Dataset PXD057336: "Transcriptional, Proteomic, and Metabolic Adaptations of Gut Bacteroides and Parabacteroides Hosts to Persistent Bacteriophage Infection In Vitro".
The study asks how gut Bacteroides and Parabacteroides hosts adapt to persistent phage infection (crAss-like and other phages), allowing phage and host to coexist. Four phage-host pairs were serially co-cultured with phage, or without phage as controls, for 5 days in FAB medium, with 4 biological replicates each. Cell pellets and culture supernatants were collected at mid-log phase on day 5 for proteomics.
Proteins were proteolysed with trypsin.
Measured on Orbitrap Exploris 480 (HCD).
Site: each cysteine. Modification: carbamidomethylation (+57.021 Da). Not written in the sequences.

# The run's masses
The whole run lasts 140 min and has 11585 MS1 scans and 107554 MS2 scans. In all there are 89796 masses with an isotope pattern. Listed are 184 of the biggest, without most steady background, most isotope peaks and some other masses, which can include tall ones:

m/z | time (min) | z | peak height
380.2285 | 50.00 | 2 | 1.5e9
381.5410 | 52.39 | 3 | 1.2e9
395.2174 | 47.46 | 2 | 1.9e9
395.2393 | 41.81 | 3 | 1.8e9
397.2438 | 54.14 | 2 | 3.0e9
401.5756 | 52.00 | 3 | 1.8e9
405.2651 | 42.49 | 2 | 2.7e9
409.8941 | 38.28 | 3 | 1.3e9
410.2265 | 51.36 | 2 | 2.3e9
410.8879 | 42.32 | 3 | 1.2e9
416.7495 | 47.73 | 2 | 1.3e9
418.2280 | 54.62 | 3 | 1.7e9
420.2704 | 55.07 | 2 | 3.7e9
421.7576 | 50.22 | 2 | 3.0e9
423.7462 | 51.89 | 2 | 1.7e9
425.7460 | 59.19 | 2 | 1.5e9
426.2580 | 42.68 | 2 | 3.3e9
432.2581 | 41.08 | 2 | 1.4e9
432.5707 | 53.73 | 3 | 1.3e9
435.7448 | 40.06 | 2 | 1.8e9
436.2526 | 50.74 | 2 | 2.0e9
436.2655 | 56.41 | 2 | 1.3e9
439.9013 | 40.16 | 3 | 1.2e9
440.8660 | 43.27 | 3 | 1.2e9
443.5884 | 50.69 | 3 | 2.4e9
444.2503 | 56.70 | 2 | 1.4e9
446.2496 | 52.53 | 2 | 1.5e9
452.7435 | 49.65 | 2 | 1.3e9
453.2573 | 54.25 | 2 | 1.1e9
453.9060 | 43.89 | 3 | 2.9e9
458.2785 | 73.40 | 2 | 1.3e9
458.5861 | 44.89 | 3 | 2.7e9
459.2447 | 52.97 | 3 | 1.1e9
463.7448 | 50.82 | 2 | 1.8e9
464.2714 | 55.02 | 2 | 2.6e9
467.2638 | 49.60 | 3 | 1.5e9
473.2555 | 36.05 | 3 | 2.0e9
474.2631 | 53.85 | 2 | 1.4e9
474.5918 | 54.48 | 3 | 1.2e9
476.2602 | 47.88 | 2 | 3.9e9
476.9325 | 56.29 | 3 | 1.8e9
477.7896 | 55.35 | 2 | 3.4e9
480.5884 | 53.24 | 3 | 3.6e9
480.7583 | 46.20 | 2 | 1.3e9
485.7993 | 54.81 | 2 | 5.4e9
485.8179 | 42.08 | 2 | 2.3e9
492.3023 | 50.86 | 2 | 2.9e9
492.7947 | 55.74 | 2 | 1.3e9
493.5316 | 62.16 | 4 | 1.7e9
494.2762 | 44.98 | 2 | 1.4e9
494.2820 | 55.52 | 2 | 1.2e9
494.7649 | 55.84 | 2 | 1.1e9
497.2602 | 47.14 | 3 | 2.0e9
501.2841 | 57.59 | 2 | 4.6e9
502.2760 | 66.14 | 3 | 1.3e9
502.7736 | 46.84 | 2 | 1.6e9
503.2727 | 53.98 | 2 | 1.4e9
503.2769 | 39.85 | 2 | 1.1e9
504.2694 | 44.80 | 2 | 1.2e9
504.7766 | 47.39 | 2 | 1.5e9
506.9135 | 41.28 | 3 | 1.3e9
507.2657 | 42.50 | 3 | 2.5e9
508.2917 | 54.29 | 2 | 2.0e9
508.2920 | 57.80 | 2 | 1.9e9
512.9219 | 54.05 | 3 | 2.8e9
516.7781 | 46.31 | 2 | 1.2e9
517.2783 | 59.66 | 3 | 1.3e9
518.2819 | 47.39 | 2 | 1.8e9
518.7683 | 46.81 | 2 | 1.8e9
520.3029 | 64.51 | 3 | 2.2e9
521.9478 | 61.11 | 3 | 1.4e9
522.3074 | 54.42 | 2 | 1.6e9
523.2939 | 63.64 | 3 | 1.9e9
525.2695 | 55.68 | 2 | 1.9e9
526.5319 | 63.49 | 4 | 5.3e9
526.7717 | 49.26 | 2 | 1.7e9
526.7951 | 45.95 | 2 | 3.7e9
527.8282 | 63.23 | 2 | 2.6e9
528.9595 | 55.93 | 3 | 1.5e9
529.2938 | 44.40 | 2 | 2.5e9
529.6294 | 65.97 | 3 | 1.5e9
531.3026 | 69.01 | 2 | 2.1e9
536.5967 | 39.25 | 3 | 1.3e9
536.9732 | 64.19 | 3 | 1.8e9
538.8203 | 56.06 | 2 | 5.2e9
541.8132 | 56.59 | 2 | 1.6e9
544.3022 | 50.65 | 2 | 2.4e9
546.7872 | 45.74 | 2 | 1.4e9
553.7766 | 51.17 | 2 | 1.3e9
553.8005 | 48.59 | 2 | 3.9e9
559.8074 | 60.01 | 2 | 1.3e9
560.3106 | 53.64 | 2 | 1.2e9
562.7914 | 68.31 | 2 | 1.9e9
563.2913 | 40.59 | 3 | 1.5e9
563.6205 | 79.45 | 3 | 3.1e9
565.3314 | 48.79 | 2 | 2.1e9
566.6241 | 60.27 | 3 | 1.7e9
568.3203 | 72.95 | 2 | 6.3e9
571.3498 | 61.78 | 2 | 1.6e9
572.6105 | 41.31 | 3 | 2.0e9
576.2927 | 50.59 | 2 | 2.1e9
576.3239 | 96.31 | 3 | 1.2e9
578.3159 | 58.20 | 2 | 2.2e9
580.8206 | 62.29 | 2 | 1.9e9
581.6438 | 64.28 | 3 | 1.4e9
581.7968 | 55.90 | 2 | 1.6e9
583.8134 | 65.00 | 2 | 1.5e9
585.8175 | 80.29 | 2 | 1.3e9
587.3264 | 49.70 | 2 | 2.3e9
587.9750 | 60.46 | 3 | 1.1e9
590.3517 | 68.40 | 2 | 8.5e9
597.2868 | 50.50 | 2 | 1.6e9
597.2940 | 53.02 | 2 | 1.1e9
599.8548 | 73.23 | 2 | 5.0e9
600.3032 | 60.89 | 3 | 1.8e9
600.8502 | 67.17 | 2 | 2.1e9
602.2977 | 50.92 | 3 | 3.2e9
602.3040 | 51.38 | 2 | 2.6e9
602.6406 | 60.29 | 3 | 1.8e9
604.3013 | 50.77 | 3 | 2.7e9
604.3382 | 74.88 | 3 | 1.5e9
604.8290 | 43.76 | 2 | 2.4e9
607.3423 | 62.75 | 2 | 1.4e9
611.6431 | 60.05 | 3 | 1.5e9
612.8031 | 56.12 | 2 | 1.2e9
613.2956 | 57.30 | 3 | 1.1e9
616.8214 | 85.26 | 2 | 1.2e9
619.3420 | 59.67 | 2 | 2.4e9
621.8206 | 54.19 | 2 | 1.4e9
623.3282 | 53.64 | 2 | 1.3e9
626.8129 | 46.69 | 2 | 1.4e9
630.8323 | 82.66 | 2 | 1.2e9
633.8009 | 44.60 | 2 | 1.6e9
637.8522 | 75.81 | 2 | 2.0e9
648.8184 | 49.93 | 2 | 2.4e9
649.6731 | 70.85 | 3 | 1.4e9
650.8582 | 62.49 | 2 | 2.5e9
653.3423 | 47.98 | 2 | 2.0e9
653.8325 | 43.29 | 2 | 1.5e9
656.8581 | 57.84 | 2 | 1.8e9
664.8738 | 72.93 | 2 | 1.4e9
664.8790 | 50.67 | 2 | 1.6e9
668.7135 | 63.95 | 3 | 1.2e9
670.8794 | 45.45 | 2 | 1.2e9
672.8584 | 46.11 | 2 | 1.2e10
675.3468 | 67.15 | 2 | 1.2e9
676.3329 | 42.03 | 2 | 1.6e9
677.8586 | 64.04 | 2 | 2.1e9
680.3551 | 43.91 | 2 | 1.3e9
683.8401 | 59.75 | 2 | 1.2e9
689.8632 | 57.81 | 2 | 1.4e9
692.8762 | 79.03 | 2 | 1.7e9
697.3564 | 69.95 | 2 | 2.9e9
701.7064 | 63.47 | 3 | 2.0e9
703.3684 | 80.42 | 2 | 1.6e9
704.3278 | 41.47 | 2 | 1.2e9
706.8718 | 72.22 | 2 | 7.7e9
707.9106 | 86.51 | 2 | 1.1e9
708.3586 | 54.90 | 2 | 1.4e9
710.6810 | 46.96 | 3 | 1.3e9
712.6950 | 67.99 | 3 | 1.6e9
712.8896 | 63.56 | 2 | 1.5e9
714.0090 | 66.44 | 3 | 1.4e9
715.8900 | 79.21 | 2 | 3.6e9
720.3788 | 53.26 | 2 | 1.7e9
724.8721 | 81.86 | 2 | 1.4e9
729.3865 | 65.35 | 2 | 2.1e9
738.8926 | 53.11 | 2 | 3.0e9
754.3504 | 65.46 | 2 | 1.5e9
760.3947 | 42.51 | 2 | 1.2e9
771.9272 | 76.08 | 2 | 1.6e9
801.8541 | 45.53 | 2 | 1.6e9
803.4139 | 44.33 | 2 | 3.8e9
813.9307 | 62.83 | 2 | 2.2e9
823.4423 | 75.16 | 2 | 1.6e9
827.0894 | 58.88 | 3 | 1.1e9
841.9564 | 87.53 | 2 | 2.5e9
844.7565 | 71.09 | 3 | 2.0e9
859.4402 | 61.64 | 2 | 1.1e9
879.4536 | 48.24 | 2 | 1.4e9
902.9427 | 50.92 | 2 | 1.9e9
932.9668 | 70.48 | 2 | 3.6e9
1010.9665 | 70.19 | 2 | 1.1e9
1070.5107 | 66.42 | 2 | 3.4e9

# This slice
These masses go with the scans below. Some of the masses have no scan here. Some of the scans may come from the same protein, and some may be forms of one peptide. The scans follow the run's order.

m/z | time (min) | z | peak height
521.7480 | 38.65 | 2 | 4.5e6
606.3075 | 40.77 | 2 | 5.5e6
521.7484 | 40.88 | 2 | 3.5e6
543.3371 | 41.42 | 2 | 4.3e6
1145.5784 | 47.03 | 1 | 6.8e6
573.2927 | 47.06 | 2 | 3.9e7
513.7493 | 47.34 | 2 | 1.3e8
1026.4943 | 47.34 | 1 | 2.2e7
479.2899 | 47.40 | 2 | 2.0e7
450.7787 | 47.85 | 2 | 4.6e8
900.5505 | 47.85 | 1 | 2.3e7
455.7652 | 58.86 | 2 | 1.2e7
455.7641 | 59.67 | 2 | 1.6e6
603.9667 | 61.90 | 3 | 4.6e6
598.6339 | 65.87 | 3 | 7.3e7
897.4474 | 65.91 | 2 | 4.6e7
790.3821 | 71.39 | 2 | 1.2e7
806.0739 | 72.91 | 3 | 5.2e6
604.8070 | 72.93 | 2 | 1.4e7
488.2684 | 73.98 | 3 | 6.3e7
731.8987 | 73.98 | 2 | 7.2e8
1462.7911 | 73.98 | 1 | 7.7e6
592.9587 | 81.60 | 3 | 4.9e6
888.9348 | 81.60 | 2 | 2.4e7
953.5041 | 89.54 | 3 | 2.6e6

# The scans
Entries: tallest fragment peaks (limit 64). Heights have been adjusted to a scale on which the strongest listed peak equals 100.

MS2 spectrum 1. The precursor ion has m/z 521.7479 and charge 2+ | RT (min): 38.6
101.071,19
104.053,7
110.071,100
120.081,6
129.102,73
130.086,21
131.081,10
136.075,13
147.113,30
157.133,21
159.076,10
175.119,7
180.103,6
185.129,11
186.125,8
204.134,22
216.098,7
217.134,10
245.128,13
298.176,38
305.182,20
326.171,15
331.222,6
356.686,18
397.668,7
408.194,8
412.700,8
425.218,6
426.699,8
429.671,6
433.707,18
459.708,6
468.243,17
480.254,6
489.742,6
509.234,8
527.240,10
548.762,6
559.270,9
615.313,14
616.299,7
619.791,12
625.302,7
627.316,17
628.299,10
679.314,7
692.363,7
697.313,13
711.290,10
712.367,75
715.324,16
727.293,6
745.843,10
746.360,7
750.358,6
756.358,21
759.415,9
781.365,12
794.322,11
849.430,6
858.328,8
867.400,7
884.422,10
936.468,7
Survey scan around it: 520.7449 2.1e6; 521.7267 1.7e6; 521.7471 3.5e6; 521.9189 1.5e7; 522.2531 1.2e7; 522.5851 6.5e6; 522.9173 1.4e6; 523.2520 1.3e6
Best candidate: ASQEFM(+15.99)SVK
Certainty: 99%
Protein: Na(+)-translocating NADH-quinone reductase subunit A (nqrA, A0A412NXR9, Bacteroides intestinalis)
What each peak is: 101.071 = Imm-Q, 104.053 = Imm-M, 120.081 = Imm-F, 129.102 = y1-H2O, 130.086 = y1-NH3, 131.081 = a2, 147.113 = y1, 159.076 = b2, 433.707 = y7-H2O 2+, 627.316 = y5, 692.363 = y6-CH4SO, 756.358 = y6, 884.422 = y7

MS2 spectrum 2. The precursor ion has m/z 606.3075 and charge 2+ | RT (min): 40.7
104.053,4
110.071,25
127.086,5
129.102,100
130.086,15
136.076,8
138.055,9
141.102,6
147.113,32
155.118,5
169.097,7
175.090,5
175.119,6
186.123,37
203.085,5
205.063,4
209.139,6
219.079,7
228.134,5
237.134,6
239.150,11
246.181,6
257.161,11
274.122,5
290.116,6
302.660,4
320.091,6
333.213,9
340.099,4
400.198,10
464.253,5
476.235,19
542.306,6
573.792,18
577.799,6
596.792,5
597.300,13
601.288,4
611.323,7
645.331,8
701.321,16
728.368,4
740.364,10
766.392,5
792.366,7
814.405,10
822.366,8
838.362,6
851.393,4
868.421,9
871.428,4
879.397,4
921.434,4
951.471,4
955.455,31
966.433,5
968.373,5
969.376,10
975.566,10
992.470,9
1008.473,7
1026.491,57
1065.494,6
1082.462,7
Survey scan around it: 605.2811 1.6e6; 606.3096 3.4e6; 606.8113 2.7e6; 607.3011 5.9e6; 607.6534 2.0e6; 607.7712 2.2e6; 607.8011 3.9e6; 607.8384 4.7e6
Best candidate: GKASQEFMSVK
Certainty: 99%
Protein: Na(+)-translocating NADH-quinone reductase subunit A (nqrA, A0A412NXR9, Bacteroides intestinalis)
What each peak is: 104.053 = Imm-M, 129.102 = y1-H2O, 130.086 = y1-NH3, 147.113 = y1, 169.097 = b2-NH3, 186.123 = b2, 219.079 = int(MS), 239.150 = b3-H2O, 246.181 = y2, 257.161 = b3, 333.213 = y3, 464.253 = y4, 577.799 = y10 2+, 597.300 = prec-H2O 2+, 601.288 = b6, 611.323 = y5, 740.364 = y6, 851.393 = y7-NH3, 868.421 = y7, 879.397 = b8, 955.455 = y8, 966.433 = b9, 1008.473 = y9-H2O, 1026.491 = y9, 1065.494 = b10

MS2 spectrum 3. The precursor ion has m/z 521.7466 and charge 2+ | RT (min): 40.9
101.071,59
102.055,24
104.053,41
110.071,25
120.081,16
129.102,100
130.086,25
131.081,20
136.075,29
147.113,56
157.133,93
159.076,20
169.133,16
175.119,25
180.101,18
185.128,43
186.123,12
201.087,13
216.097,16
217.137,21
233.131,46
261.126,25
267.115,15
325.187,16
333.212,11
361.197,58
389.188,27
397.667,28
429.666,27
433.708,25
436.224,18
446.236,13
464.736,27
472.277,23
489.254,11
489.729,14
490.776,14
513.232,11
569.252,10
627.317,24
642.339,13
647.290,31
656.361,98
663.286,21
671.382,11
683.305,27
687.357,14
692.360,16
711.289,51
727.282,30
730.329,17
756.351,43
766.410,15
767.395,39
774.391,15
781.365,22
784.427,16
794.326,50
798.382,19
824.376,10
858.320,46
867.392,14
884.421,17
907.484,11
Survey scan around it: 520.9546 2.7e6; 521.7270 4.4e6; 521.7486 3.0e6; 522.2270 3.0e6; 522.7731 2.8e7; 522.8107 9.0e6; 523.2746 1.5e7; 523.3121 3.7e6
The same precursor as scan 1, but 2 min later. The peaks in common include scan 1's b2, y1, y5, y6 and y7.
Best candidate: ASQEFM(+15.99)SVK
Certainty: 99%
Protein: Na(+)-translocating NADH-quinone reductase subunit A (nqrA, A0A412NXR9, Bacteroides intestinalis)
What each peak is: 101.071 = Imm-Q, 102.055 = Imm-E, 104.053 = Imm-M, 120.081 = Imm-F, 129.102 = y1-H2O, 130.086 = y1-NH3, 131.081 = a2, 147.113 = y1, 159.076 = b2, 333.212 = y3, 433.708 = y7-H2O 2+, 513.232 = prec-NH3 2+, 627.317 = y5, 692.360 = y6-CH4SO, 756.351 = y6, 867.392 = y7-NH3, 884.421 = y7

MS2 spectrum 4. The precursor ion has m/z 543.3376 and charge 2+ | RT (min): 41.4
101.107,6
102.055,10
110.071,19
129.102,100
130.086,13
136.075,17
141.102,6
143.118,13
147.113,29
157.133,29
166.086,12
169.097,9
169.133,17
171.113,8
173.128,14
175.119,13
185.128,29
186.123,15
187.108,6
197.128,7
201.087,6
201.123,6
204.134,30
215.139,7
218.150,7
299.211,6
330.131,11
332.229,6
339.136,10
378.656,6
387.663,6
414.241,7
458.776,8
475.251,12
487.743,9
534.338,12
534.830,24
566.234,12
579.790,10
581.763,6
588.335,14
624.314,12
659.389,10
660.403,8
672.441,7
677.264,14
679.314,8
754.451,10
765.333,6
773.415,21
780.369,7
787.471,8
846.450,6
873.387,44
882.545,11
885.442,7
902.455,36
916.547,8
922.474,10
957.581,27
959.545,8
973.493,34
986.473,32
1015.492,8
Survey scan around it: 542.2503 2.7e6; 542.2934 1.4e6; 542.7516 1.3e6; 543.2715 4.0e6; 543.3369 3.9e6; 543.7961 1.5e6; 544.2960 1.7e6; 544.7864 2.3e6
Best candidate: KGLDINLKGK
Certainty: 99%
Protein: Na(+)-translocating NADH-quinone reductase subunit A (nqrA, A0A412NXR9, Bacteroides intestinalis)
What each peak is: 101.107 = a1, 129.102 = y1-H2O, 130.086 = y1-NH3, 147.113 = y1, 169.097 = b2-NH3, 186.123 = b2, 187.108 = y2-NH3, 204.134 = y2, 299.211 = b3, 332.229 = y3, 414.241 = b4, 534.338 = prec-H2O 2+, 534.830 = prec-NH3 2+, 672.441 = y6, 754.451 = b7, 787.471 = y7, 882.545 = b8, 957.581 = y9
Further peaks fit a co-eluting peptide: IAENAIQEAK [z=2] - 185.128 = b2, 218.150 = y2, 475.251 = y4, 588.335 = y5, 773.415 = y7, 973.493 = y9

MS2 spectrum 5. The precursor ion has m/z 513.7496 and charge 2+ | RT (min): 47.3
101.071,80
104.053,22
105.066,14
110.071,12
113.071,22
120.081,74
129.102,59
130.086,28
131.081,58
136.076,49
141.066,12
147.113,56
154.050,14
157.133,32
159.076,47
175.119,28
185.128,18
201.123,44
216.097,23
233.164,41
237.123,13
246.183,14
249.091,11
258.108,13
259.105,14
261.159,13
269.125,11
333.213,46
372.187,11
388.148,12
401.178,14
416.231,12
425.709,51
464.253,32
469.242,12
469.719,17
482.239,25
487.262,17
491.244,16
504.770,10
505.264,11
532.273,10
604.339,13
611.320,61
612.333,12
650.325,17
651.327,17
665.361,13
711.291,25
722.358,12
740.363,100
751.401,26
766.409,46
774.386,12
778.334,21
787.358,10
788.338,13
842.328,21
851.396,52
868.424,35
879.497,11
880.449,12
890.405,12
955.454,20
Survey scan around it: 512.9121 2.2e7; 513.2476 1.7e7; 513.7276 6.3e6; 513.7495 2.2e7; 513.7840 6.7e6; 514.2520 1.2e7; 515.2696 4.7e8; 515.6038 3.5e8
Relative to scan 3, this peptide measures about 15.99 Da lighter. Recurring here: that scan's b2, y1 and y3. Moved by the same mass: that scan's y5 to 611.320, y6 to 740.363, y7 to 868.424.
Best candidate: ASQEFMSVK
Certainty: 99%
Protein: Na(+)-translocating NADH-quinone reductase subunit A (nqrA, A0A412NXR9, Bacteroides intestinalis)
What each peak is: 101.071 = Imm-Q, 104.053 = Imm-M, 120.081 = Imm-F, 129.102 = y1-H2O, 130.086 = y1-NH3, 131.081 = a2, 141.066 = b2-H2O, 147.113 = y1, 159.076 = b2, 216.097 = int(SQ), 246.183 = y2, 258.108 = int(QE), 269.125 = b3-H2O, 333.213 = y3, 425.709 = y7-H2O 2+, 464.253 = y4, 469.719 = y8-NH3 2+, 611.320 = y5, 722.358 = y6-H2O, 740.363 = y6, 851.396 = y7-NH3, 868.424 = y7, 955.454 = y8
Further peaks fit a co-eluting peptide: FLTFKQDK [z=2] - 261.159 = b2, 665.361 = y5, 766.409 = y6, 879.497 = y7, 880.449 = b7

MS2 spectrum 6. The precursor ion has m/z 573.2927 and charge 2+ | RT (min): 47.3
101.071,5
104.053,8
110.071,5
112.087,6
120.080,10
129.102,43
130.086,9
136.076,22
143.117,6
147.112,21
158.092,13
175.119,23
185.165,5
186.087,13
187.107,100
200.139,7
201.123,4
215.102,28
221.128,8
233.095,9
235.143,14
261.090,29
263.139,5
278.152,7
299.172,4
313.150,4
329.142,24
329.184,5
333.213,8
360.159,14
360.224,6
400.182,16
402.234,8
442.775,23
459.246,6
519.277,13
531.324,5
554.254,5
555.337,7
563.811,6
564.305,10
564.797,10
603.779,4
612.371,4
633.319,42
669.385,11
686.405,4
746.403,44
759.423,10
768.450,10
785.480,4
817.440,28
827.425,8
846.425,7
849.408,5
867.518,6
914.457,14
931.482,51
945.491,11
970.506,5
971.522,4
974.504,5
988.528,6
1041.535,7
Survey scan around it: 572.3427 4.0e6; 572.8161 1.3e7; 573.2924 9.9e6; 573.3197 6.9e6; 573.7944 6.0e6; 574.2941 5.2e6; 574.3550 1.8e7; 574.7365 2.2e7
Best candidate: DVNALNGESVK
Certainty: 99%
Protein: Na(+)-translocating NADH-quinone reductase subunit A (nqrA, A0A412NXR9, Bacteroides intestinalis)
What each peak is: 129.102 = y1-H2O, 130.086 = y1-NH3, 147.112 = y1, 158.092 = int(NA-CO), 186.087 = int(NA), 187.107 = a2, 215.102 = b2, 299.172 = int(NAL), 329.142 = b3, 333.213 = y3, 400.182 = b4, 519.277 = y5, 633.319 = y6, 746.403 = y7, 817.440 = y8, 914.457 = y9-NH3, 931.482 = y9

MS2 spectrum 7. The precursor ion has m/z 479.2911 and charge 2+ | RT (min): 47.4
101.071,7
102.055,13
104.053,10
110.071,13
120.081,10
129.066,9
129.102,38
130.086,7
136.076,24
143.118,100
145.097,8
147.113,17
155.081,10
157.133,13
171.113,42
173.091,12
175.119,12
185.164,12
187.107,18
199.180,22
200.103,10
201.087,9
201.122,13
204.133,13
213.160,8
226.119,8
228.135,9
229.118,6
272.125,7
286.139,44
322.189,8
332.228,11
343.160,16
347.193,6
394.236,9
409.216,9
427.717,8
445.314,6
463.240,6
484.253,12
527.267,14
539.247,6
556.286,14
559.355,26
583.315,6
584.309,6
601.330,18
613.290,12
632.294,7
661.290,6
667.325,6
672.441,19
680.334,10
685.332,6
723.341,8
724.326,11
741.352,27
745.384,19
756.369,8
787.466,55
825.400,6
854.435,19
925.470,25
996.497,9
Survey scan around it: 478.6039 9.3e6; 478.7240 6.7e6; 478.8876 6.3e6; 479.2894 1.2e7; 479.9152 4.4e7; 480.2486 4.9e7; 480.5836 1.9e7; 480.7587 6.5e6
Compared with scan 4, this peptide measures about 128.09 Da lighter. The peaks in common include that scan's y1, y2, y3, y6 and y7. Shifted by that mass: that scan's b3 to 171.113 (b2 here).
Best candidate: GLDINLKGK
Certainty: 99%
Protein: Na(+)-translocating NADH-quinone reductase subunit A (nqrA, A0A412NXR9, Bacteroides intestinalis)
What each peak is: 129.102 = y1-H2O, 130.086 = y1-NH3, 143.118 = a2, 147.113 = y1, 171.113 = b2, 187.107 = y2-NH3, 204.133 = y2, 286.139 = b3, 332.228 = y3, 343.160 = int(DIN), 394.236 = y7 2+, 445.314 = y4, 559.355 = y5, 672.441 = y6, 787.466 = y7
Further peaks fit a co-eluting peptide: LGDVGAAIQEHAEK [z=3] - 347.193 = y3, 484.253 = y4, 613.290 = y5, 741.352 = y6, 854.435 = y7, 925.470 = y8

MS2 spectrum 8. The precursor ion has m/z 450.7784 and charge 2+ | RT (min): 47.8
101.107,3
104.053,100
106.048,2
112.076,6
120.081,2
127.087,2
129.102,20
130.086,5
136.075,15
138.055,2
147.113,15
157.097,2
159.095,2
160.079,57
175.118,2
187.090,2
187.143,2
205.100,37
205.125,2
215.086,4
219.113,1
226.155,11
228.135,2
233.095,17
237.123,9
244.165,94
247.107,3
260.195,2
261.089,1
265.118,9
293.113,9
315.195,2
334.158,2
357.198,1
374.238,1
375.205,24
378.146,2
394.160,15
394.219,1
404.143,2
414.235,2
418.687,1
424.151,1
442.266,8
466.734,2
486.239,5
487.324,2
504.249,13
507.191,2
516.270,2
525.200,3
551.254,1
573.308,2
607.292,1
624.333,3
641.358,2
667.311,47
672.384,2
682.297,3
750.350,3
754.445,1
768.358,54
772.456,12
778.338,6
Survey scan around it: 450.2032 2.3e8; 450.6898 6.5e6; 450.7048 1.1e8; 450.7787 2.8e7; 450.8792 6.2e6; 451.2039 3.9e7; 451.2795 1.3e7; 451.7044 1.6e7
Compared with scan 4, the neutral mass is about 185.12 Da lighter. Recurring here: that scan's b4, b7 and y1. Moved by the same mass: that scan's y6 to 487.324 (y4 here), y9 to 772.456 (y7 here).
Best candidate: KGLDINLK
Certainty: 99%
Protein: Na(+)-translocating NADH-quinone reductase subunit A (nqrA, A0A412NXR9, Bacteroides intestinalis)
What each peak is: 101.107 = a1, 129.102 = y1-H2O, 130.086 = y1-NH3, 147.113 = y1, 244.165 = y4 2+, 260.195 = y2, 374.238 = y3, 414.235 = b4, 442.266 = prec-NH3 2+, 487.324 = y4, 624.333 = b6-NH3, 641.358 = b6, 754.445 = b7, 772.456 = y7
Further peaks fit a co-eluting peptide: MTYEMPK [z=2] - 233.095 = b2, 375.205 = y3, 504.249 = y4, 525.200 = b4, 667.311 = y5, 768.358 = y6

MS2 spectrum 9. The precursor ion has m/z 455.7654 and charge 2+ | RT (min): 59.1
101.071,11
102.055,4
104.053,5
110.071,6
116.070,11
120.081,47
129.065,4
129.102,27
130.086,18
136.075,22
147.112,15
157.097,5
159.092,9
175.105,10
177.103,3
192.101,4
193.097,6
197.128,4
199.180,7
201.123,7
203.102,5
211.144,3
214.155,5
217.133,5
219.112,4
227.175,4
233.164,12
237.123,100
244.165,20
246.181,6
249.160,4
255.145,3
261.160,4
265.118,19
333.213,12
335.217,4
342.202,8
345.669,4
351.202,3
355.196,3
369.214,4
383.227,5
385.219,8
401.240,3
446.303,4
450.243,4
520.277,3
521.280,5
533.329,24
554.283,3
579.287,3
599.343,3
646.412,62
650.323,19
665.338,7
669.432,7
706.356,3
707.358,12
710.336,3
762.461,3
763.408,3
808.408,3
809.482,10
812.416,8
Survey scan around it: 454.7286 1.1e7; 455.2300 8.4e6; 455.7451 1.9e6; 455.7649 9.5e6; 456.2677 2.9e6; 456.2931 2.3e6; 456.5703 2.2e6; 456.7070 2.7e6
Best candidate: TYLSISVK
Certainty: 99%
Protein: Na(+)-translocating NADH-quinone reductase subunit A (nqrA, A0A412NXR9, Bacteroides intestinalis)
What each peak is: 129.102 = y1-H2O, 130.086 = y1-NH3, 136.075 = Imm-Y, 147.112 = y1, 201.123 = int(LS), 237.123 = a2, 246.181 = y2, 265.118 = b2, 333.213 = y3, 401.240 = int(LSIS), 533.329 = y5, 646.412 = y6, 809.482 = y7

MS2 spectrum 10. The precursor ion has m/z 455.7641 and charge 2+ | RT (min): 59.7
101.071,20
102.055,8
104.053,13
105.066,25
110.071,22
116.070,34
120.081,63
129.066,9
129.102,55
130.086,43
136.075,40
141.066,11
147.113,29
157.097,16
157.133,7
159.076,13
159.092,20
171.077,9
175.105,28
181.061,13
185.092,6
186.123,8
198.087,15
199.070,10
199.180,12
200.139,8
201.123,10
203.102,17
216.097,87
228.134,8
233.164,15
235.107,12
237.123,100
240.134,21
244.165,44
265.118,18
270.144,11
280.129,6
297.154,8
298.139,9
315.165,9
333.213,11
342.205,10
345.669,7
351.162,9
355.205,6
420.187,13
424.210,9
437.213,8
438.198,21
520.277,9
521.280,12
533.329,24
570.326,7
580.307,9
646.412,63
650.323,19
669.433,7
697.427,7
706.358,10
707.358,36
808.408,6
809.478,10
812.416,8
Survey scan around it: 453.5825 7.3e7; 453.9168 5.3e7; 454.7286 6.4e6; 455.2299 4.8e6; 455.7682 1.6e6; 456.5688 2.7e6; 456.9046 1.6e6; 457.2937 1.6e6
Same precursor as scan 9. Recurring here: scan 9's b2, y1, y3, y5, y6 and y7.
Best candidate: TYLSISVK
Certainty: 99%
Protein: Na(+)-translocating NADH-quinone reductase subunit A (nqrA, A0A412NXR9, Bacteroides intestinalis)
What each peak is: 129.102 = y1-H2O, 130.086 = y1-NH3, 136.075 = Imm-Y, 147.113 = y1, 237.123 = a2, 265.118 = b2, 333.213 = y3, 533.329 = y5, 646.412 = y6, 809.478 = y7

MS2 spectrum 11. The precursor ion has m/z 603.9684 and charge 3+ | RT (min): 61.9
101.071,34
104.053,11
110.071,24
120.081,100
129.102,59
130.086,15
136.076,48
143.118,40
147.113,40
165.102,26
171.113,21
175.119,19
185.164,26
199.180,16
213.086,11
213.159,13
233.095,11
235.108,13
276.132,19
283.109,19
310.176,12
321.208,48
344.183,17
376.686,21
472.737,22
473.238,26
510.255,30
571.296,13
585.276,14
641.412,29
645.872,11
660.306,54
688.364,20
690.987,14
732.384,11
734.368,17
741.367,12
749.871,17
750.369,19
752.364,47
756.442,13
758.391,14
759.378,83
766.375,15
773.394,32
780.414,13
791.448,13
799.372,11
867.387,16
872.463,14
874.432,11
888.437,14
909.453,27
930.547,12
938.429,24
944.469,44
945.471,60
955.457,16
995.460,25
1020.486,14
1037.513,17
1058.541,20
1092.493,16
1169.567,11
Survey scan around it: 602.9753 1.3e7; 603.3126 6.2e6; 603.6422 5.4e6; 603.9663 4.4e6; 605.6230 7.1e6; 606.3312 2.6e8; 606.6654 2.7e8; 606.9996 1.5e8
Best candidate: QRPYDVIADPTM(+15.99)YPK
Certainty: 90%
Protein: Na(+)-translocating NADH-quinone reductase subunit A (nqrA, A0A412NXR9, Bacteroides intestinalis)
What each peak is: 101.071 = a1, 104.053 = Imm-M, 129.102 = y1-H2O, 130.086 = y1-NH3, 136.076 = Imm-Y, 147.113 = y1, 376.686 = y6 2+, 660.306 = b5, 688.364 = y6-CH4SO, 741.367 = b6-H2O, 752.364 = y6, 759.378 = b6, 867.387 = y7, 872.463 = b7, 874.432 = y8-CH4SO, 938.429 = y8

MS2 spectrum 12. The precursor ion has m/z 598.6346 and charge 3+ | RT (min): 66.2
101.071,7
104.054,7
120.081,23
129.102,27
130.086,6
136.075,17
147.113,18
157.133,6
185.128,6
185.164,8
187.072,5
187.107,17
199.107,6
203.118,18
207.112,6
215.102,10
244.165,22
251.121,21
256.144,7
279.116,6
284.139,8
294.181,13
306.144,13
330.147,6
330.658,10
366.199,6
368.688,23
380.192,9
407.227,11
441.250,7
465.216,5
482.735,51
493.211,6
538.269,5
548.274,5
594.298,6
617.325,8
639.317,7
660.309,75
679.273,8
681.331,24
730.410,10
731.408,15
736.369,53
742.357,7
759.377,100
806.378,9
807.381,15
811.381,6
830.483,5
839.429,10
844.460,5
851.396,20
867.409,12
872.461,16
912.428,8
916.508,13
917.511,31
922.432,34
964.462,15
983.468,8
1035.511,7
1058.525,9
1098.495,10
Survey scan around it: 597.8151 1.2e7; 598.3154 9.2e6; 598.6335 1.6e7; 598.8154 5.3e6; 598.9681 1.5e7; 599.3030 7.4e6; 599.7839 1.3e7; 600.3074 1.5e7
Compared with scan 11, this peptide measures about 16.00 Da lighter. Shared peaks include scan 11's b5, b6, b7 and y1. Moved by the same mass, divided by the ion's charge: scan 11's y6 to 736.369, y6 2+ to 368.688, y7 to 851.396, y8 to 922.432.
Best candidate: QRPYDVIADPTMYPK
Certainty: 99%
Protein: Na(+)-translocating NADH-quinone reductase subunit A (nqrA, A0A412NXR9, Bacteroides intestinalis)
What each peak is: 101.071 = a1, 104.054 = Imm-M, 129.102 = y1-H2O, 130.086 = y1-NH3, 136.075 = Imm-Y, 147.113 = y1, 157.133 = int(IA-CO), 185.128 = int(IA), 187.072 = int(AD), 187.107 = int(DV-CO), 199.107 = int(PT), 215.102 = int(DV), 244.165 = y2, 330.147 = int(PTM), 330.658 = b5 2+, 368.688 = y6 2+, 380.192 = b6 2+, 407.227 = y3, 493.211 = int(PTMY), 538.269 = y4, 639.317 = y5, 660.309 = b5, 736.369 = y6, 742.357 = b6-NH3, 759.377 = b6, 851.396 = y7, 872.461 = b7, 922.432 = y8, 1035.511 = y9, 1058.525 = b9
Further peaks fit a co-eluting peptide: FMSVLAQDGVK [z=2] - 279.116 = b2, 465.216 = b4, 617.325 = y6, 730.410 = y7, 916.508 = y9

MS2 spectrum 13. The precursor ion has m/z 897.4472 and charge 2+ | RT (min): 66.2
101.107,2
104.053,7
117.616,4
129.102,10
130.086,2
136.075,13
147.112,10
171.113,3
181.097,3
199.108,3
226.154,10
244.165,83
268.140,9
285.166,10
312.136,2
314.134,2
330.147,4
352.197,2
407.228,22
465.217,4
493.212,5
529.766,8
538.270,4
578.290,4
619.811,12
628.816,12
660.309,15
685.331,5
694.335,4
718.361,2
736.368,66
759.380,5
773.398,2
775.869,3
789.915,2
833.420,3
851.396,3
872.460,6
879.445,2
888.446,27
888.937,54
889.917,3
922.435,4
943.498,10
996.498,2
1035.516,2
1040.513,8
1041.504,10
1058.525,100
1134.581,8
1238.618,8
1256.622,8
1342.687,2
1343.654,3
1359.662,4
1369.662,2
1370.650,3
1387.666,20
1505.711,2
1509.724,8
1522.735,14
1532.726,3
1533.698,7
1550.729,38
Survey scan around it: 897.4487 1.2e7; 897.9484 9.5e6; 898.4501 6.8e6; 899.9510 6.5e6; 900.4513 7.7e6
The same neutral mass as scan 12, in a different charge state and at about the same time. The peaks in common include that scan's y1, y2, y3, y4, y6, y7, y8 and y9.
Best candidate: QRPYDVIADPTMYPK
Certainty: 99%
Protein: Na(+)-translocating NADH-quinone reductase subunit A (nqrA, A0A412NXR9, Bacteroides intestinalis)
What each peak is: 101.107 = Imm-K, 104.053 = Imm-M, 129.102 = y1-H2O, 130.086 = y1-NH3, 136.075 = Imm-Y, 147.112 = y1, 171.113 = int(PT-CO), 181.097 = int(PT-H2O), 199.108 = int(PT), 226.154 = y2-H2O, 244.165 = y2, 268.140 = b2-NH3, 285.166 = b2, 312.136 = int(PTM-H2O), 314.134 = int(DPT), 330.147 = int(PTM), 407.228 = y3, 493.212 = int(PTMY), 529.766 = b9 2+, 538.270 = y4, 578.290 = b10 2+, 619.811 = b11-H2O 2+, 628.816 = b11 2+, 660.309 = b5, 685.331 = b12-H2O 2+, 694.335 = b12 2+, 718.361 = y6-H2O, 736.368 = y6, 759.380 = b6, 775.869 = b13 2+, 833.420 = y14 2+, 851.396 = y7, 872.460 = b7, 888.446 = prec-H2O 2+, 888.937 = prec-NH3 2+, 922.435 = y8, 943.498 = b8, 1035.516 = y9, 1040.513 = b9-H2O, 1041.504 = b9-NH3, 1058.525 = b9, 1134.581 = y10, 1238.618 = b11-H2O, 1256.622 = b11, 1359.662 = a12, 1369.662 = b12-H2O, 1370.650 = b12-NH3, 1387.666 = b12, 1509.724 = y13, 1522.735 = a13, 1532.726 = b13-H2O, 1533.698 = b13-NH3, 1550.729 = b13

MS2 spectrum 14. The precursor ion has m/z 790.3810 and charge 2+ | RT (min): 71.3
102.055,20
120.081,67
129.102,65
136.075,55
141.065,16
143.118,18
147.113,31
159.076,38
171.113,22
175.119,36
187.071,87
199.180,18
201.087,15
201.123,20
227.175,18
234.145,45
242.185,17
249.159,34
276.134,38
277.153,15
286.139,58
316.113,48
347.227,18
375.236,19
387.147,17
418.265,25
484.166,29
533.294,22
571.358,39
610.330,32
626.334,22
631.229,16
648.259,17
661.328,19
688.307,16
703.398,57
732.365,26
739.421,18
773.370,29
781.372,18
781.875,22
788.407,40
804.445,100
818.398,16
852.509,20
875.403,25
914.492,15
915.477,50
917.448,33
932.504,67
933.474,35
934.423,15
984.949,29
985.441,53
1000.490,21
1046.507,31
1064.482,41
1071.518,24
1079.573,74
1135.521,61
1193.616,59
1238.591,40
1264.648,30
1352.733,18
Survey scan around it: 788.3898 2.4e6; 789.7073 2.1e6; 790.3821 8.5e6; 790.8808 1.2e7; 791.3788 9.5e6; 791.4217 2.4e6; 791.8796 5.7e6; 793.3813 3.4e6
Best candidate: GEEANFQTGLDALSK
Certainty: 99%
Protein: Na(+)-translocating NADH-quinone reductase subunit A (nqrA, A0A412NXR9, Bacteroides intestinalis)
What each peak is: 102.055 = Imm-E, 120.081 = Imm-F, 129.102 = y1-H2O, 147.113 = y1, 159.076 = a2, 187.071 = b2, 201.087 = int(EA), 201.123 = int(LS), 234.145 = y2, 276.134 = int(FQ), 286.139 = int(GLD), 316.113 = b3, 347.227 = y3, 387.147 = b4, 418.265 = y4, 484.166 = b5-NH3, 533.294 = y5, 631.229 = b6-NH3, 648.259 = b6, 703.398 = y7, 781.372 = prec-H2O 2+, 781.875 = prec-NH3 2+, 804.445 = y8, 914.492 = y9-H2O, 915.477 = y9-NH3, 932.504 = y9, 1079.573 = y10, 1193.616 = y11, 1264.648 = y12
Further peaks fit a co-eluting peptide: GIFQAM(+15.99)EGCPVTVR [z=2] - 171.113 = b2, 175.119 = y1, 375.236 = y3, 571.358 = y5, 788.407 = y7, 917.448 = y8, 1064.482 = y9, 1135.521 = y10

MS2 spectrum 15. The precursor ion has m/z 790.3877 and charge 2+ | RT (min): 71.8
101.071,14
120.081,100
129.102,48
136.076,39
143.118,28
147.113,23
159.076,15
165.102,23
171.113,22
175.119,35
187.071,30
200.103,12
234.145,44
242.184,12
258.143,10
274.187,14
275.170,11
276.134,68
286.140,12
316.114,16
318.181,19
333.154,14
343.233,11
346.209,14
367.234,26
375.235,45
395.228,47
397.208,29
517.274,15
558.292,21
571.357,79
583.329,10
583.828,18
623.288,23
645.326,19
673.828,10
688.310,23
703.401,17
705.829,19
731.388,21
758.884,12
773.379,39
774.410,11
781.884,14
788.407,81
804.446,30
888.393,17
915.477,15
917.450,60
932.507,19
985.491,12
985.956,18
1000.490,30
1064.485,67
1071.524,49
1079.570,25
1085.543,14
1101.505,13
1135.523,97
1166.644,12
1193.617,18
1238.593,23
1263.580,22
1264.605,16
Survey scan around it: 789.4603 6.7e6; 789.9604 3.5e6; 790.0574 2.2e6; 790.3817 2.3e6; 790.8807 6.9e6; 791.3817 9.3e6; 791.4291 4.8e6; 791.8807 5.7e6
Same precursor as scan 14 and at about the same time. The peaks in common include scan 14's b3, y1, y2, y7, y8, y9, y10 and y11.
Best candidate: GEEANFQTGLDALSK
Certainty: 90%
Protein: Na(+)-translocating NADH-quinone reductase subunit A (nqrA, A0A412NXR9, Bacteroides intestinalis)
What each peak is: 101.071 = Imm-Q, 120.081 = Imm-F, 129.102 = y1-H2O, 147.113 = y1, 159.076 = a2, 187.071 = b2, 234.145 = y2, 286.140 = int(GLD), 316.114 = b3, 333.154 = int(ANF), 703.401 = y7, 804.446 = y8, 915.477 = y9-NH3, 932.507 = y9, 1079.570 = y10, 1193.617 = y11
Further peaks fit a co-eluting peptide: GIFQAM(+15.99)EGCPVTVR [z=2] - 171.113 = b2, 175.119 = y1, 274.187 = y2, 318.181 = b3, 375.235 = y3, 517.274 = b5, 571.357 = y5, 731.388 = y6, 788.407 = y7, 917.450 = y8, 1064.485 = y9, 1135.523 = y10, 1263.580 = y11

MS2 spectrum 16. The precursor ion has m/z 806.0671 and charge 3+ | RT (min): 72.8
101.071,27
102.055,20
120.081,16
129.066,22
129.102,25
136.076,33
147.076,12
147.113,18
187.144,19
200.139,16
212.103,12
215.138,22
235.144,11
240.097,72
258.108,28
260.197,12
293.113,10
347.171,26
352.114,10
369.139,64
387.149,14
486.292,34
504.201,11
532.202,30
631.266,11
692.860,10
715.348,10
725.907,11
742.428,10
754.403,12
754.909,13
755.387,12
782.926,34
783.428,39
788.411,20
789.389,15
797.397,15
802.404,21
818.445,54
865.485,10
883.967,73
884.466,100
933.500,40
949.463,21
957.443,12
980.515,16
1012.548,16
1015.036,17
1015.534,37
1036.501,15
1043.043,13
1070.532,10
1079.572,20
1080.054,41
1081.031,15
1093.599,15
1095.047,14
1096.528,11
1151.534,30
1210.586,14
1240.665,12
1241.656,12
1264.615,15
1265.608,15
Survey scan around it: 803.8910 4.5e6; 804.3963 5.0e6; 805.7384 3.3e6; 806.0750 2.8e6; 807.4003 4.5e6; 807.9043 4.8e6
Best candidate: EQEYVMAGGPLFIDKNHPELK with an M+1 precursor
Certainty: 99%
Protein: Na(+)-translocating NADH-quinone reductase subunit A (nqrA, A0A412NXR9, Bacteroides intestinalis)
What each peak is: 101.071 = Imm-Q, 102.055 = a1, 120.081 = Imm-F, 129.066 = int(AG), 129.102 = y1-H2O, 136.076 = Imm-Y, 147.113 = y1, 212.103 = int(GGP), 240.097 = b2-H2O, 258.108 = b2, 260.197 = y2, 293.113 = int(EY), 369.139 = b3-H2O, 387.149 = b3, 486.292 = y4, 532.202 = b4-H2O, 631.266 = b5-H2O, 725.907 = y12 2+, 782.926 = y14 2+, 783.428 = y14 2+ M+1, 818.445 = y15 2+, 865.485 = y7, 883.967 = y16 2+, 884.466 = y16 2+ M+1, 933.500 = y17 2+, 980.515 = y8, 1015.036 = y18 2+, 1015.534 = y18 2+ M+1, 1093.599 = y9, 1240.665 = y10

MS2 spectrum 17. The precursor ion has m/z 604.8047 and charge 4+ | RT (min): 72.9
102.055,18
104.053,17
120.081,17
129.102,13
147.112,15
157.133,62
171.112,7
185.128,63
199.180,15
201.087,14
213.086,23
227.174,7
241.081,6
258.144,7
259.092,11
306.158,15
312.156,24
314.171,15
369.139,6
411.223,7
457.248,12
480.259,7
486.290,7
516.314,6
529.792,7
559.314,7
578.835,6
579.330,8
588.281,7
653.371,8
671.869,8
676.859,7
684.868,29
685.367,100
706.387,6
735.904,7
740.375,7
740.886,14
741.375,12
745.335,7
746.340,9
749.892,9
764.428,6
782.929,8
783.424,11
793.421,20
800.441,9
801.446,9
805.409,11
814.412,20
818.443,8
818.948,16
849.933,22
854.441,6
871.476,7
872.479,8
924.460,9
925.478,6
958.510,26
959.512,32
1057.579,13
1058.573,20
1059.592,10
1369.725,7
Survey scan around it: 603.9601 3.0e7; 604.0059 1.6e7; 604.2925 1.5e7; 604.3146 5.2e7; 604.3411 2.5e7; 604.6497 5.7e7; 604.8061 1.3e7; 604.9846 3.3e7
Best candidate: EQEYVMAGGPLFIDKNHPELK with an M+1 precursor
Certainty: 50%
Competing matches: something unlisted (50%)
Protein: Na(+)-translocating NADH-quinone reductase subunit A (nqrA, A0A412NXR9, Bacteroides intestinalis), if the peptide is right
What each peak is: 102.055 = a1, 104.053 = Imm-M, 120.081 = Imm-F, 129.102 = y1-H2O, 147.112 = y1, 241.081 = b2-NH3, 369.139 = b3-H2O, 486.290 = y4, 782.929 = y14 2+, 783.424 = y14 2+ M+1, 818.443 = y15 2+, 818.948 = y15 2+ M+1

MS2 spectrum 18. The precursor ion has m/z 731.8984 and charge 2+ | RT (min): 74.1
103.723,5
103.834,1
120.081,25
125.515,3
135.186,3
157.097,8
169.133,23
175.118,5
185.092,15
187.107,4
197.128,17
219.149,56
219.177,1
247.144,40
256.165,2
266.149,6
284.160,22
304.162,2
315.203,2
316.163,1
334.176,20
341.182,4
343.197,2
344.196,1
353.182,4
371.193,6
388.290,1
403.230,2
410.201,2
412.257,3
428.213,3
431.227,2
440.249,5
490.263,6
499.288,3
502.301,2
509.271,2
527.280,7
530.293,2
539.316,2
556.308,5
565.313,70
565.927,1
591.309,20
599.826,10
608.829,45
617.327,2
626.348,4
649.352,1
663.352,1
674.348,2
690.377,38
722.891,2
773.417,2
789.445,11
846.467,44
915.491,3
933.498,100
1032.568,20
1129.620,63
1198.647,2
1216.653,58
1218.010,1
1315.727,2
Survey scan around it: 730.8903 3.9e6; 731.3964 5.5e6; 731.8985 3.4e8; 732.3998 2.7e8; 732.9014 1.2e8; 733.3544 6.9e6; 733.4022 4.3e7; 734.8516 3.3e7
Best candidate: FVSPVSGVVTSVER
Certainty: 99%
Protein: Na(+)-translocating NADH-quinone reductase subunit A (nqrA, A0A412NXR9, Bacteroides intestinalis)
What each peak is: 120.081 = Imm-F, 157.097 = int(GV), 169.133 = int(PV-CO), 175.118 = y1, 185.092 = int(SP), 187.107 = int(VS), 197.128 = int(PV), 219.149 = a2, 247.144 = b2, 256.165 = int(GVV), 266.149 = int(VSP-H2O), 284.160 = int(VSP), 304.162 = y2, 316.163 = b3-H2O, 334.176 = b3, 341.182 = int(PVSG), 343.197 = int(VSGV), 371.193 = int(SPVS), 403.230 = y3, 431.227 = b4, 440.249 = int(PVSGV), 490.263 = y4, 502.301 = a5, 530.293 = b5, 539.316 = int(PVSGVV), 556.308 = y11-H2O 2+, 565.313 = y11 2+, 591.309 = y5, 599.826 = y12-H2O 2+, 608.829 = y12 2+, 617.327 = b6, 649.352 = y13-H2O 2+, 674.348 = b7, 690.377 = y6, 722.891 = prec-H2O 2+, 773.417 = b8, 789.445 = y7, 846.467 = y8, 915.491 = y9-H2O, 933.498 = y9, 1032.568 = y10, 1129.620 = y11, 1198.647 = y12-H2O, 1216.653 = y12, 1315.727 = y13

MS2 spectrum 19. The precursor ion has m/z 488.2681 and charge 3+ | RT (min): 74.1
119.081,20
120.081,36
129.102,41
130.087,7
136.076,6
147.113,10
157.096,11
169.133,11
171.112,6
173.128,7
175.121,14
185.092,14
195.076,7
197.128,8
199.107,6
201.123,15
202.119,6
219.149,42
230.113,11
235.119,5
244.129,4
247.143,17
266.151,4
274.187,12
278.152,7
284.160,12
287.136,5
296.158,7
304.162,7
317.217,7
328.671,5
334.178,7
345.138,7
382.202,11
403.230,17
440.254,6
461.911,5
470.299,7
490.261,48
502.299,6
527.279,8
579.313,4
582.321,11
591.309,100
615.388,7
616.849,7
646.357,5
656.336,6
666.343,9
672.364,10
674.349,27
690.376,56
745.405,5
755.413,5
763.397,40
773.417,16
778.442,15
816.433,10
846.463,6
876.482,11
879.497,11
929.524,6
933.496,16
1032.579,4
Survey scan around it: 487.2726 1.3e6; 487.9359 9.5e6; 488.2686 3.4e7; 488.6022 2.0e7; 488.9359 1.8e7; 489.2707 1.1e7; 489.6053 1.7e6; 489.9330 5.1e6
The same neutral mass as scan 18, in a different charge state and at about the same time. The peaks in common include that scan's y2, y3, y4, y5, y6, y8, y9 and y10.
Best candidate: FVSPVSGVVTSVER
Certainty: 99%
Protein: Na(+)-translocating NADH-quinone reductase subunit A (nqrA, A0A412NXR9, Bacteroides intestinalis)
What each peak is: 120.081 = Imm-F, 129.102 = int(GV-CO), 157.096 = int(GV), 169.133 = int(PV-CO), 173.128 = int(VT-CO), 175.121 = y1, 185.092 = int(SP), 197.128 = int(PV), 201.123 = int(VT), 202.119 = y3 2+, 219.149 = a2, 244.129 = int(VSG), 247.143 = b2, 266.151 = int(VSP-H2O), 284.160 = int(VSP), 287.136 = y2-NH3, 296.158 = y5 2+, 304.162 = y2, 334.178 = b3, 403.230 = y3, 490.261 = y4, 591.309 = y5, 646.357 = a7, 656.336 = b7-H2O, 672.364 = y6-H2O, 674.349 = b7, 690.376 = y6, 755.413 = b8-H2O, 773.417 = b8, 846.463 = y8, 933.496 = y9, 1032.579 = y10
Further peaks fit a co-eluting peptide: TQDIKLPSFDGLK [z=3] - 147.113 = y1, 230.113 = b2, 317.217 = y3, 345.138 = b3, 579.313 = y5, 666.343 = y6, 763.397 = y7, 876.482 = y8

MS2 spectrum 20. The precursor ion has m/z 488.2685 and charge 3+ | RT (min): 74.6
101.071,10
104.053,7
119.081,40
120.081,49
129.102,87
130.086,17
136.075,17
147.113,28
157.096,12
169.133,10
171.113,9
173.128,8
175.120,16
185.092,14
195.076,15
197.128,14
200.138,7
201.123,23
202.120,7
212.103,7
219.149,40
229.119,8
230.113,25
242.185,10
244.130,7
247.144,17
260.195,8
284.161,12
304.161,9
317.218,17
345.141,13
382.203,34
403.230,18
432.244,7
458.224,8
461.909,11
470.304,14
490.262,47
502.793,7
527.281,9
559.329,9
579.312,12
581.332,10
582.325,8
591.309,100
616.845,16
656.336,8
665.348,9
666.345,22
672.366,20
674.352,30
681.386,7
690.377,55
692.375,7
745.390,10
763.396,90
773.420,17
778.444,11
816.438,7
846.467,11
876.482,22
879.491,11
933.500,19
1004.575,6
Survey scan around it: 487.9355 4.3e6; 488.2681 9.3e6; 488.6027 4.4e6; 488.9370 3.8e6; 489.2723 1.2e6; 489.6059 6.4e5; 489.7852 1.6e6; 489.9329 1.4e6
Same precursor as scan 19 and at about the same time. The peaks in common include scan 19's y2, y3, y3 2+, y4, y5, y6, y8 and y9.
Best candidate: FVSPVSGVVTSVER
Certainty: 99%
Protein: Na(+)-translocating NADH-quinone reductase subunit A (nqrA, A0A412NXR9, Bacteroides intestinalis)
What each peak is: 120.081 = Imm-F, 175.120 = y1, 202.120 = y3 2+, 219.149 = a2, 244.130 = int(VSG), 247.144 = b2, 284.161 = int(VSP), 304.161 = y2, 403.230 = y3, 490.262 = y4, 591.309 = y5, 656.336 = b7-H2O, 672.366 = y6-H2O, 674.352 = b7, 690.377 = y6, 773.420 = b8, 846.467 = y8, 933.500 = y9
Further peaks fit a co-eluting peptide: TQDIKLPSFDGLK [z=3] - 147.113 = y1, 230.113 = b2, 260.195 = y2, 317.218 = y3, 345.141 = b3, 432.244 = y4, 458.224 = b4, 579.312 = y5, 666.345 = y6, 763.396 = y7, 876.482 = y8, 1004.575 = y9

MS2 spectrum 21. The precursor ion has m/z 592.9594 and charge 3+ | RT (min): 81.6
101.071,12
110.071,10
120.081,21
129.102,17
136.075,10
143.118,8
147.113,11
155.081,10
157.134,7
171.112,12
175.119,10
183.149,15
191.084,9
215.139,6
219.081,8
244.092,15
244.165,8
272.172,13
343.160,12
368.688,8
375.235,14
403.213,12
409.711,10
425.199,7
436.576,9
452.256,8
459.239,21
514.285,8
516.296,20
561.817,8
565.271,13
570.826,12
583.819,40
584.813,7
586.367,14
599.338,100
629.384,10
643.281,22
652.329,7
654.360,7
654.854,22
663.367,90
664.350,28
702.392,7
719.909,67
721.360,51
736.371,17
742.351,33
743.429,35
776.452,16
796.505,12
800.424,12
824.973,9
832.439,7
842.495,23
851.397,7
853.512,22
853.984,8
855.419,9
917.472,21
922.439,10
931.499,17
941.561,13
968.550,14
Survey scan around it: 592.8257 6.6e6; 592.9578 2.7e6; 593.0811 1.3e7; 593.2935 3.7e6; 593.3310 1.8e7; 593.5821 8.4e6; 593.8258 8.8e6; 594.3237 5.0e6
Relative to scan 13, the neutral mass is about 17.02 Da lighter. Shared peaks include that scan's y1, y2, y6, y7 and y8. Moved by the same mass: that scan's b5 to 643.281, b6 to 742.351.
Best candidate: (-17.03)-QRPYDVIADPTMYPK
Certainty: 90%
Protein: Na(+)-translocating NADH-quinone reductase subunit A (nqrA, A0A412NXR9, Bacteroides intestinalis)
What each peak is: 101.071 = Imm-Q, 129.102 = y1-H2O, 136.075 = Imm-Y, 147.113 = y1, 244.165 = y2, 368.688 = y6 2+, 643.281 = b5, 736.371 = y6, 742.351 = b6, 851.397 = y7, 922.439 = y8
Further peaks fit a co-eluting peptide: LGHADAVGPILQGIARPVNDLSR [z=4] - 171.112 = b2, 175.119 = y1, 375.235 = y3, 565.271 = b6, 721.360 = b8, 800.424 = y7, 931.499 = b10

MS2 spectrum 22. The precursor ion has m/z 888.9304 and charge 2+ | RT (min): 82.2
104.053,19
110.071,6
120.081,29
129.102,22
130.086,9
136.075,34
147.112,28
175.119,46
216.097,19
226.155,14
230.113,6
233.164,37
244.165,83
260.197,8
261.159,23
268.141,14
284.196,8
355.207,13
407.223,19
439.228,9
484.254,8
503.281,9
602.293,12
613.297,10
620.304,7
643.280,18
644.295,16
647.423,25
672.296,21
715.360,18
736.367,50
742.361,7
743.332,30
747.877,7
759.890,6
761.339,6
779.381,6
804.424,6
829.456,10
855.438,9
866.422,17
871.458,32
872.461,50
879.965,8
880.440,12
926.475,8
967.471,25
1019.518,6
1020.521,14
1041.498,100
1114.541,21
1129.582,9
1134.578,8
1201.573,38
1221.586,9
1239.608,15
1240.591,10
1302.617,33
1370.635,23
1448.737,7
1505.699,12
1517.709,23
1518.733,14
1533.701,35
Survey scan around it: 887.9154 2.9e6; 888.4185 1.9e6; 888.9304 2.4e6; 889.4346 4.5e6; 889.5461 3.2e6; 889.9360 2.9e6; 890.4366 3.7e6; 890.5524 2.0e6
The same neutral mass as scan 21, in a different charge state. Shared peaks include scan 21's b5, b6, y1, y2 and y6.
Best candidate: (-17.03)-QRPYDVIADPTMYPK
Certainty: 99%
Protein: Na(+)-translocating NADH-quinone reductase subunit A (nqrA, A0A412NXR9, Bacteroides intestinalis)
What each peak is: 104.053 = Imm-M, 129.102 = y1-H2O, 130.086 = y1-NH3, 136.075 = Imm-Y, 147.112 = y1, 226.155 = y2-H2O, 244.165 = y2, 268.141 = b2, 284.196 = int(VIA), 407.223 = y3, 620.304 = b11 2+, 643.280 = b5, 736.367 = y6, 742.361 = b6, 855.438 = b7, 926.475 = b8, 1041.498 = b9, 1134.578 = y10, 1221.586 = b11-H2O, 1239.608 = b11, 1370.635 = b12, 1505.699 = a13, 1533.701 = b13
Further peaks fit a co-eluting peptide: FLSQTSFTSQEDFIK [z=2] - 260.197 = y2, 261.159 = b2, 866.422 = y7, 967.471 = y8, 1114.541 = y9, 1201.573 = y10, 1302.617 = y11, 1517.709 = y13

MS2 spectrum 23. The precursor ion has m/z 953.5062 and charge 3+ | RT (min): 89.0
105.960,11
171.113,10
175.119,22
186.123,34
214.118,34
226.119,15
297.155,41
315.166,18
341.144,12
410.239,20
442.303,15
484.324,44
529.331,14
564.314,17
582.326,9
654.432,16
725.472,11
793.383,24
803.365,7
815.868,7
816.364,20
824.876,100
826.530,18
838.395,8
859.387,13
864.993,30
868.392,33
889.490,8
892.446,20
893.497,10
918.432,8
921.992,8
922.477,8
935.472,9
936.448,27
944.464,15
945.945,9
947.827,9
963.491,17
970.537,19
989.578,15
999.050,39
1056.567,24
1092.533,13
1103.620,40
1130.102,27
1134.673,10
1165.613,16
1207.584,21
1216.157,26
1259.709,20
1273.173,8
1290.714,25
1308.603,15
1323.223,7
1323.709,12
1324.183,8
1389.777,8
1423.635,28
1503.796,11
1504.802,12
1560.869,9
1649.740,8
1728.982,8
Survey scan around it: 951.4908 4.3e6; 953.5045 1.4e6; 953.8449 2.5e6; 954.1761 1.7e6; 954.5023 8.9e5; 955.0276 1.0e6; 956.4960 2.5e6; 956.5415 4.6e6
Best candidate: NVTITAFDGPNPAGNVGVQINHISPVVK
Certainty: 90%
Protein: Na(+)-translocating NADH-quinone reductase subunit A (nqrA, A0A412NXR9, Bacteroides intestinalis)
What each peak is: 186.123 = a2, 214.118 = b2, 226.119 = int(PAG), 297.155 = b3-H2O, 315.166 = b3, 410.239 = b4-H2O, 442.303 = y4, 529.331 = y5, 582.326 = b6-H2O, 864.993 = y17 2+, 947.827 = prec-NH3 3+, 970.537 = y19 2+, 989.578 = y9-NH3, 999.050 = y20 2+, 1056.567 = y21 2+, 1130.102 = y22 2+, 1134.673 = y10, 1165.613 = b23 2+, 1216.157 = y24 2+, 1323.223 = y26 2+, 1560.869 = y15, 1728.982 = y17

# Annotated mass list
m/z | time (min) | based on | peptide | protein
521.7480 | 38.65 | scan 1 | ASQEFM(+15.99)SVK | nqrA
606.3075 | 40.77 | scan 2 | GKASQEFMSVK | nqrA
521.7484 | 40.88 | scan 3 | ASQEFM(+15.99)SVK | nqrA
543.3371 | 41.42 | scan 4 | KGLDINLKGK | nqrA
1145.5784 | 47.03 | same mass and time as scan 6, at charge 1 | DVNALNGESVK | nqrA
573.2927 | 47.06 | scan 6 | DVNALNGESVK | nqrA
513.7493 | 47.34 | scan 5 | ASQEFMSVK | nqrA
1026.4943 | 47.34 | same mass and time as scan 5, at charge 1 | ASQEFMSVK | nqrA
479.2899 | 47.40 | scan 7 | GLDINLKGK | nqrA
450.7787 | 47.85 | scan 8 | KGLDINLK | nqrA
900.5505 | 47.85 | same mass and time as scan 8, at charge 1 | KGLDINLK | nqrA
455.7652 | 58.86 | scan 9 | TYLSISVK | nqrA
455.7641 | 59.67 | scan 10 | TYLSISVK | nqrA
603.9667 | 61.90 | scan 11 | QRPYDVIADPTM(+15.99)YPK | nqrA
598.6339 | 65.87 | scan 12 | QRPYDVIADPTMYPK | nqrA
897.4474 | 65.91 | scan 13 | QRPYDVIADPTMYPK | nqrA
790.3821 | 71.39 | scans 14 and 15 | GEEANFQTGLDALSK | nqrA
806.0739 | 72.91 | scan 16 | EQEYVMAGGPLFIDKNHPELK with an M+1 precursor | nqrA
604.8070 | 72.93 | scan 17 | EQEYVMAGGPLFIDKNHPELK with an M+1 precursor (uncertain) | nqrA, if the peptide is right
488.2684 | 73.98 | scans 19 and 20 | FVSPVSGVVTSVER | nqrA
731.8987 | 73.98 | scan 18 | FVSPVSGVVTSVER | nqrA
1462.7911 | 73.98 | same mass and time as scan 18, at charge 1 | FVSPVSGVVTSVER | nqrA
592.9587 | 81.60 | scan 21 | (-17.03)-QRPYDVIADPTMYPK | nqrA
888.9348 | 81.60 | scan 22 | (-17.03)-QRPYDVIADPTMYPK | nqrA
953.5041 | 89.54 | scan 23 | NVTITAFDGPNPAGNVGVQINHISPVVK | nqrA

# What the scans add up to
- Scans 1, 2, 3, 4, 5, 6, 7, 8, 9, 10, 11, 12, 13, 14, 15, 16, 18, 19, 20, 21, 22 and 23: 12 peptides of Na(+)-translocating NADH-quinone reductase subunit A (nqrA, A0A412NXR9, Bacteroides intestinalis). These scans cover residues 9-27, 50-84, 110-120, 134-148, 170-184, 188-195 and 206-233 of its 450 residues. Scan 17 may belong here too.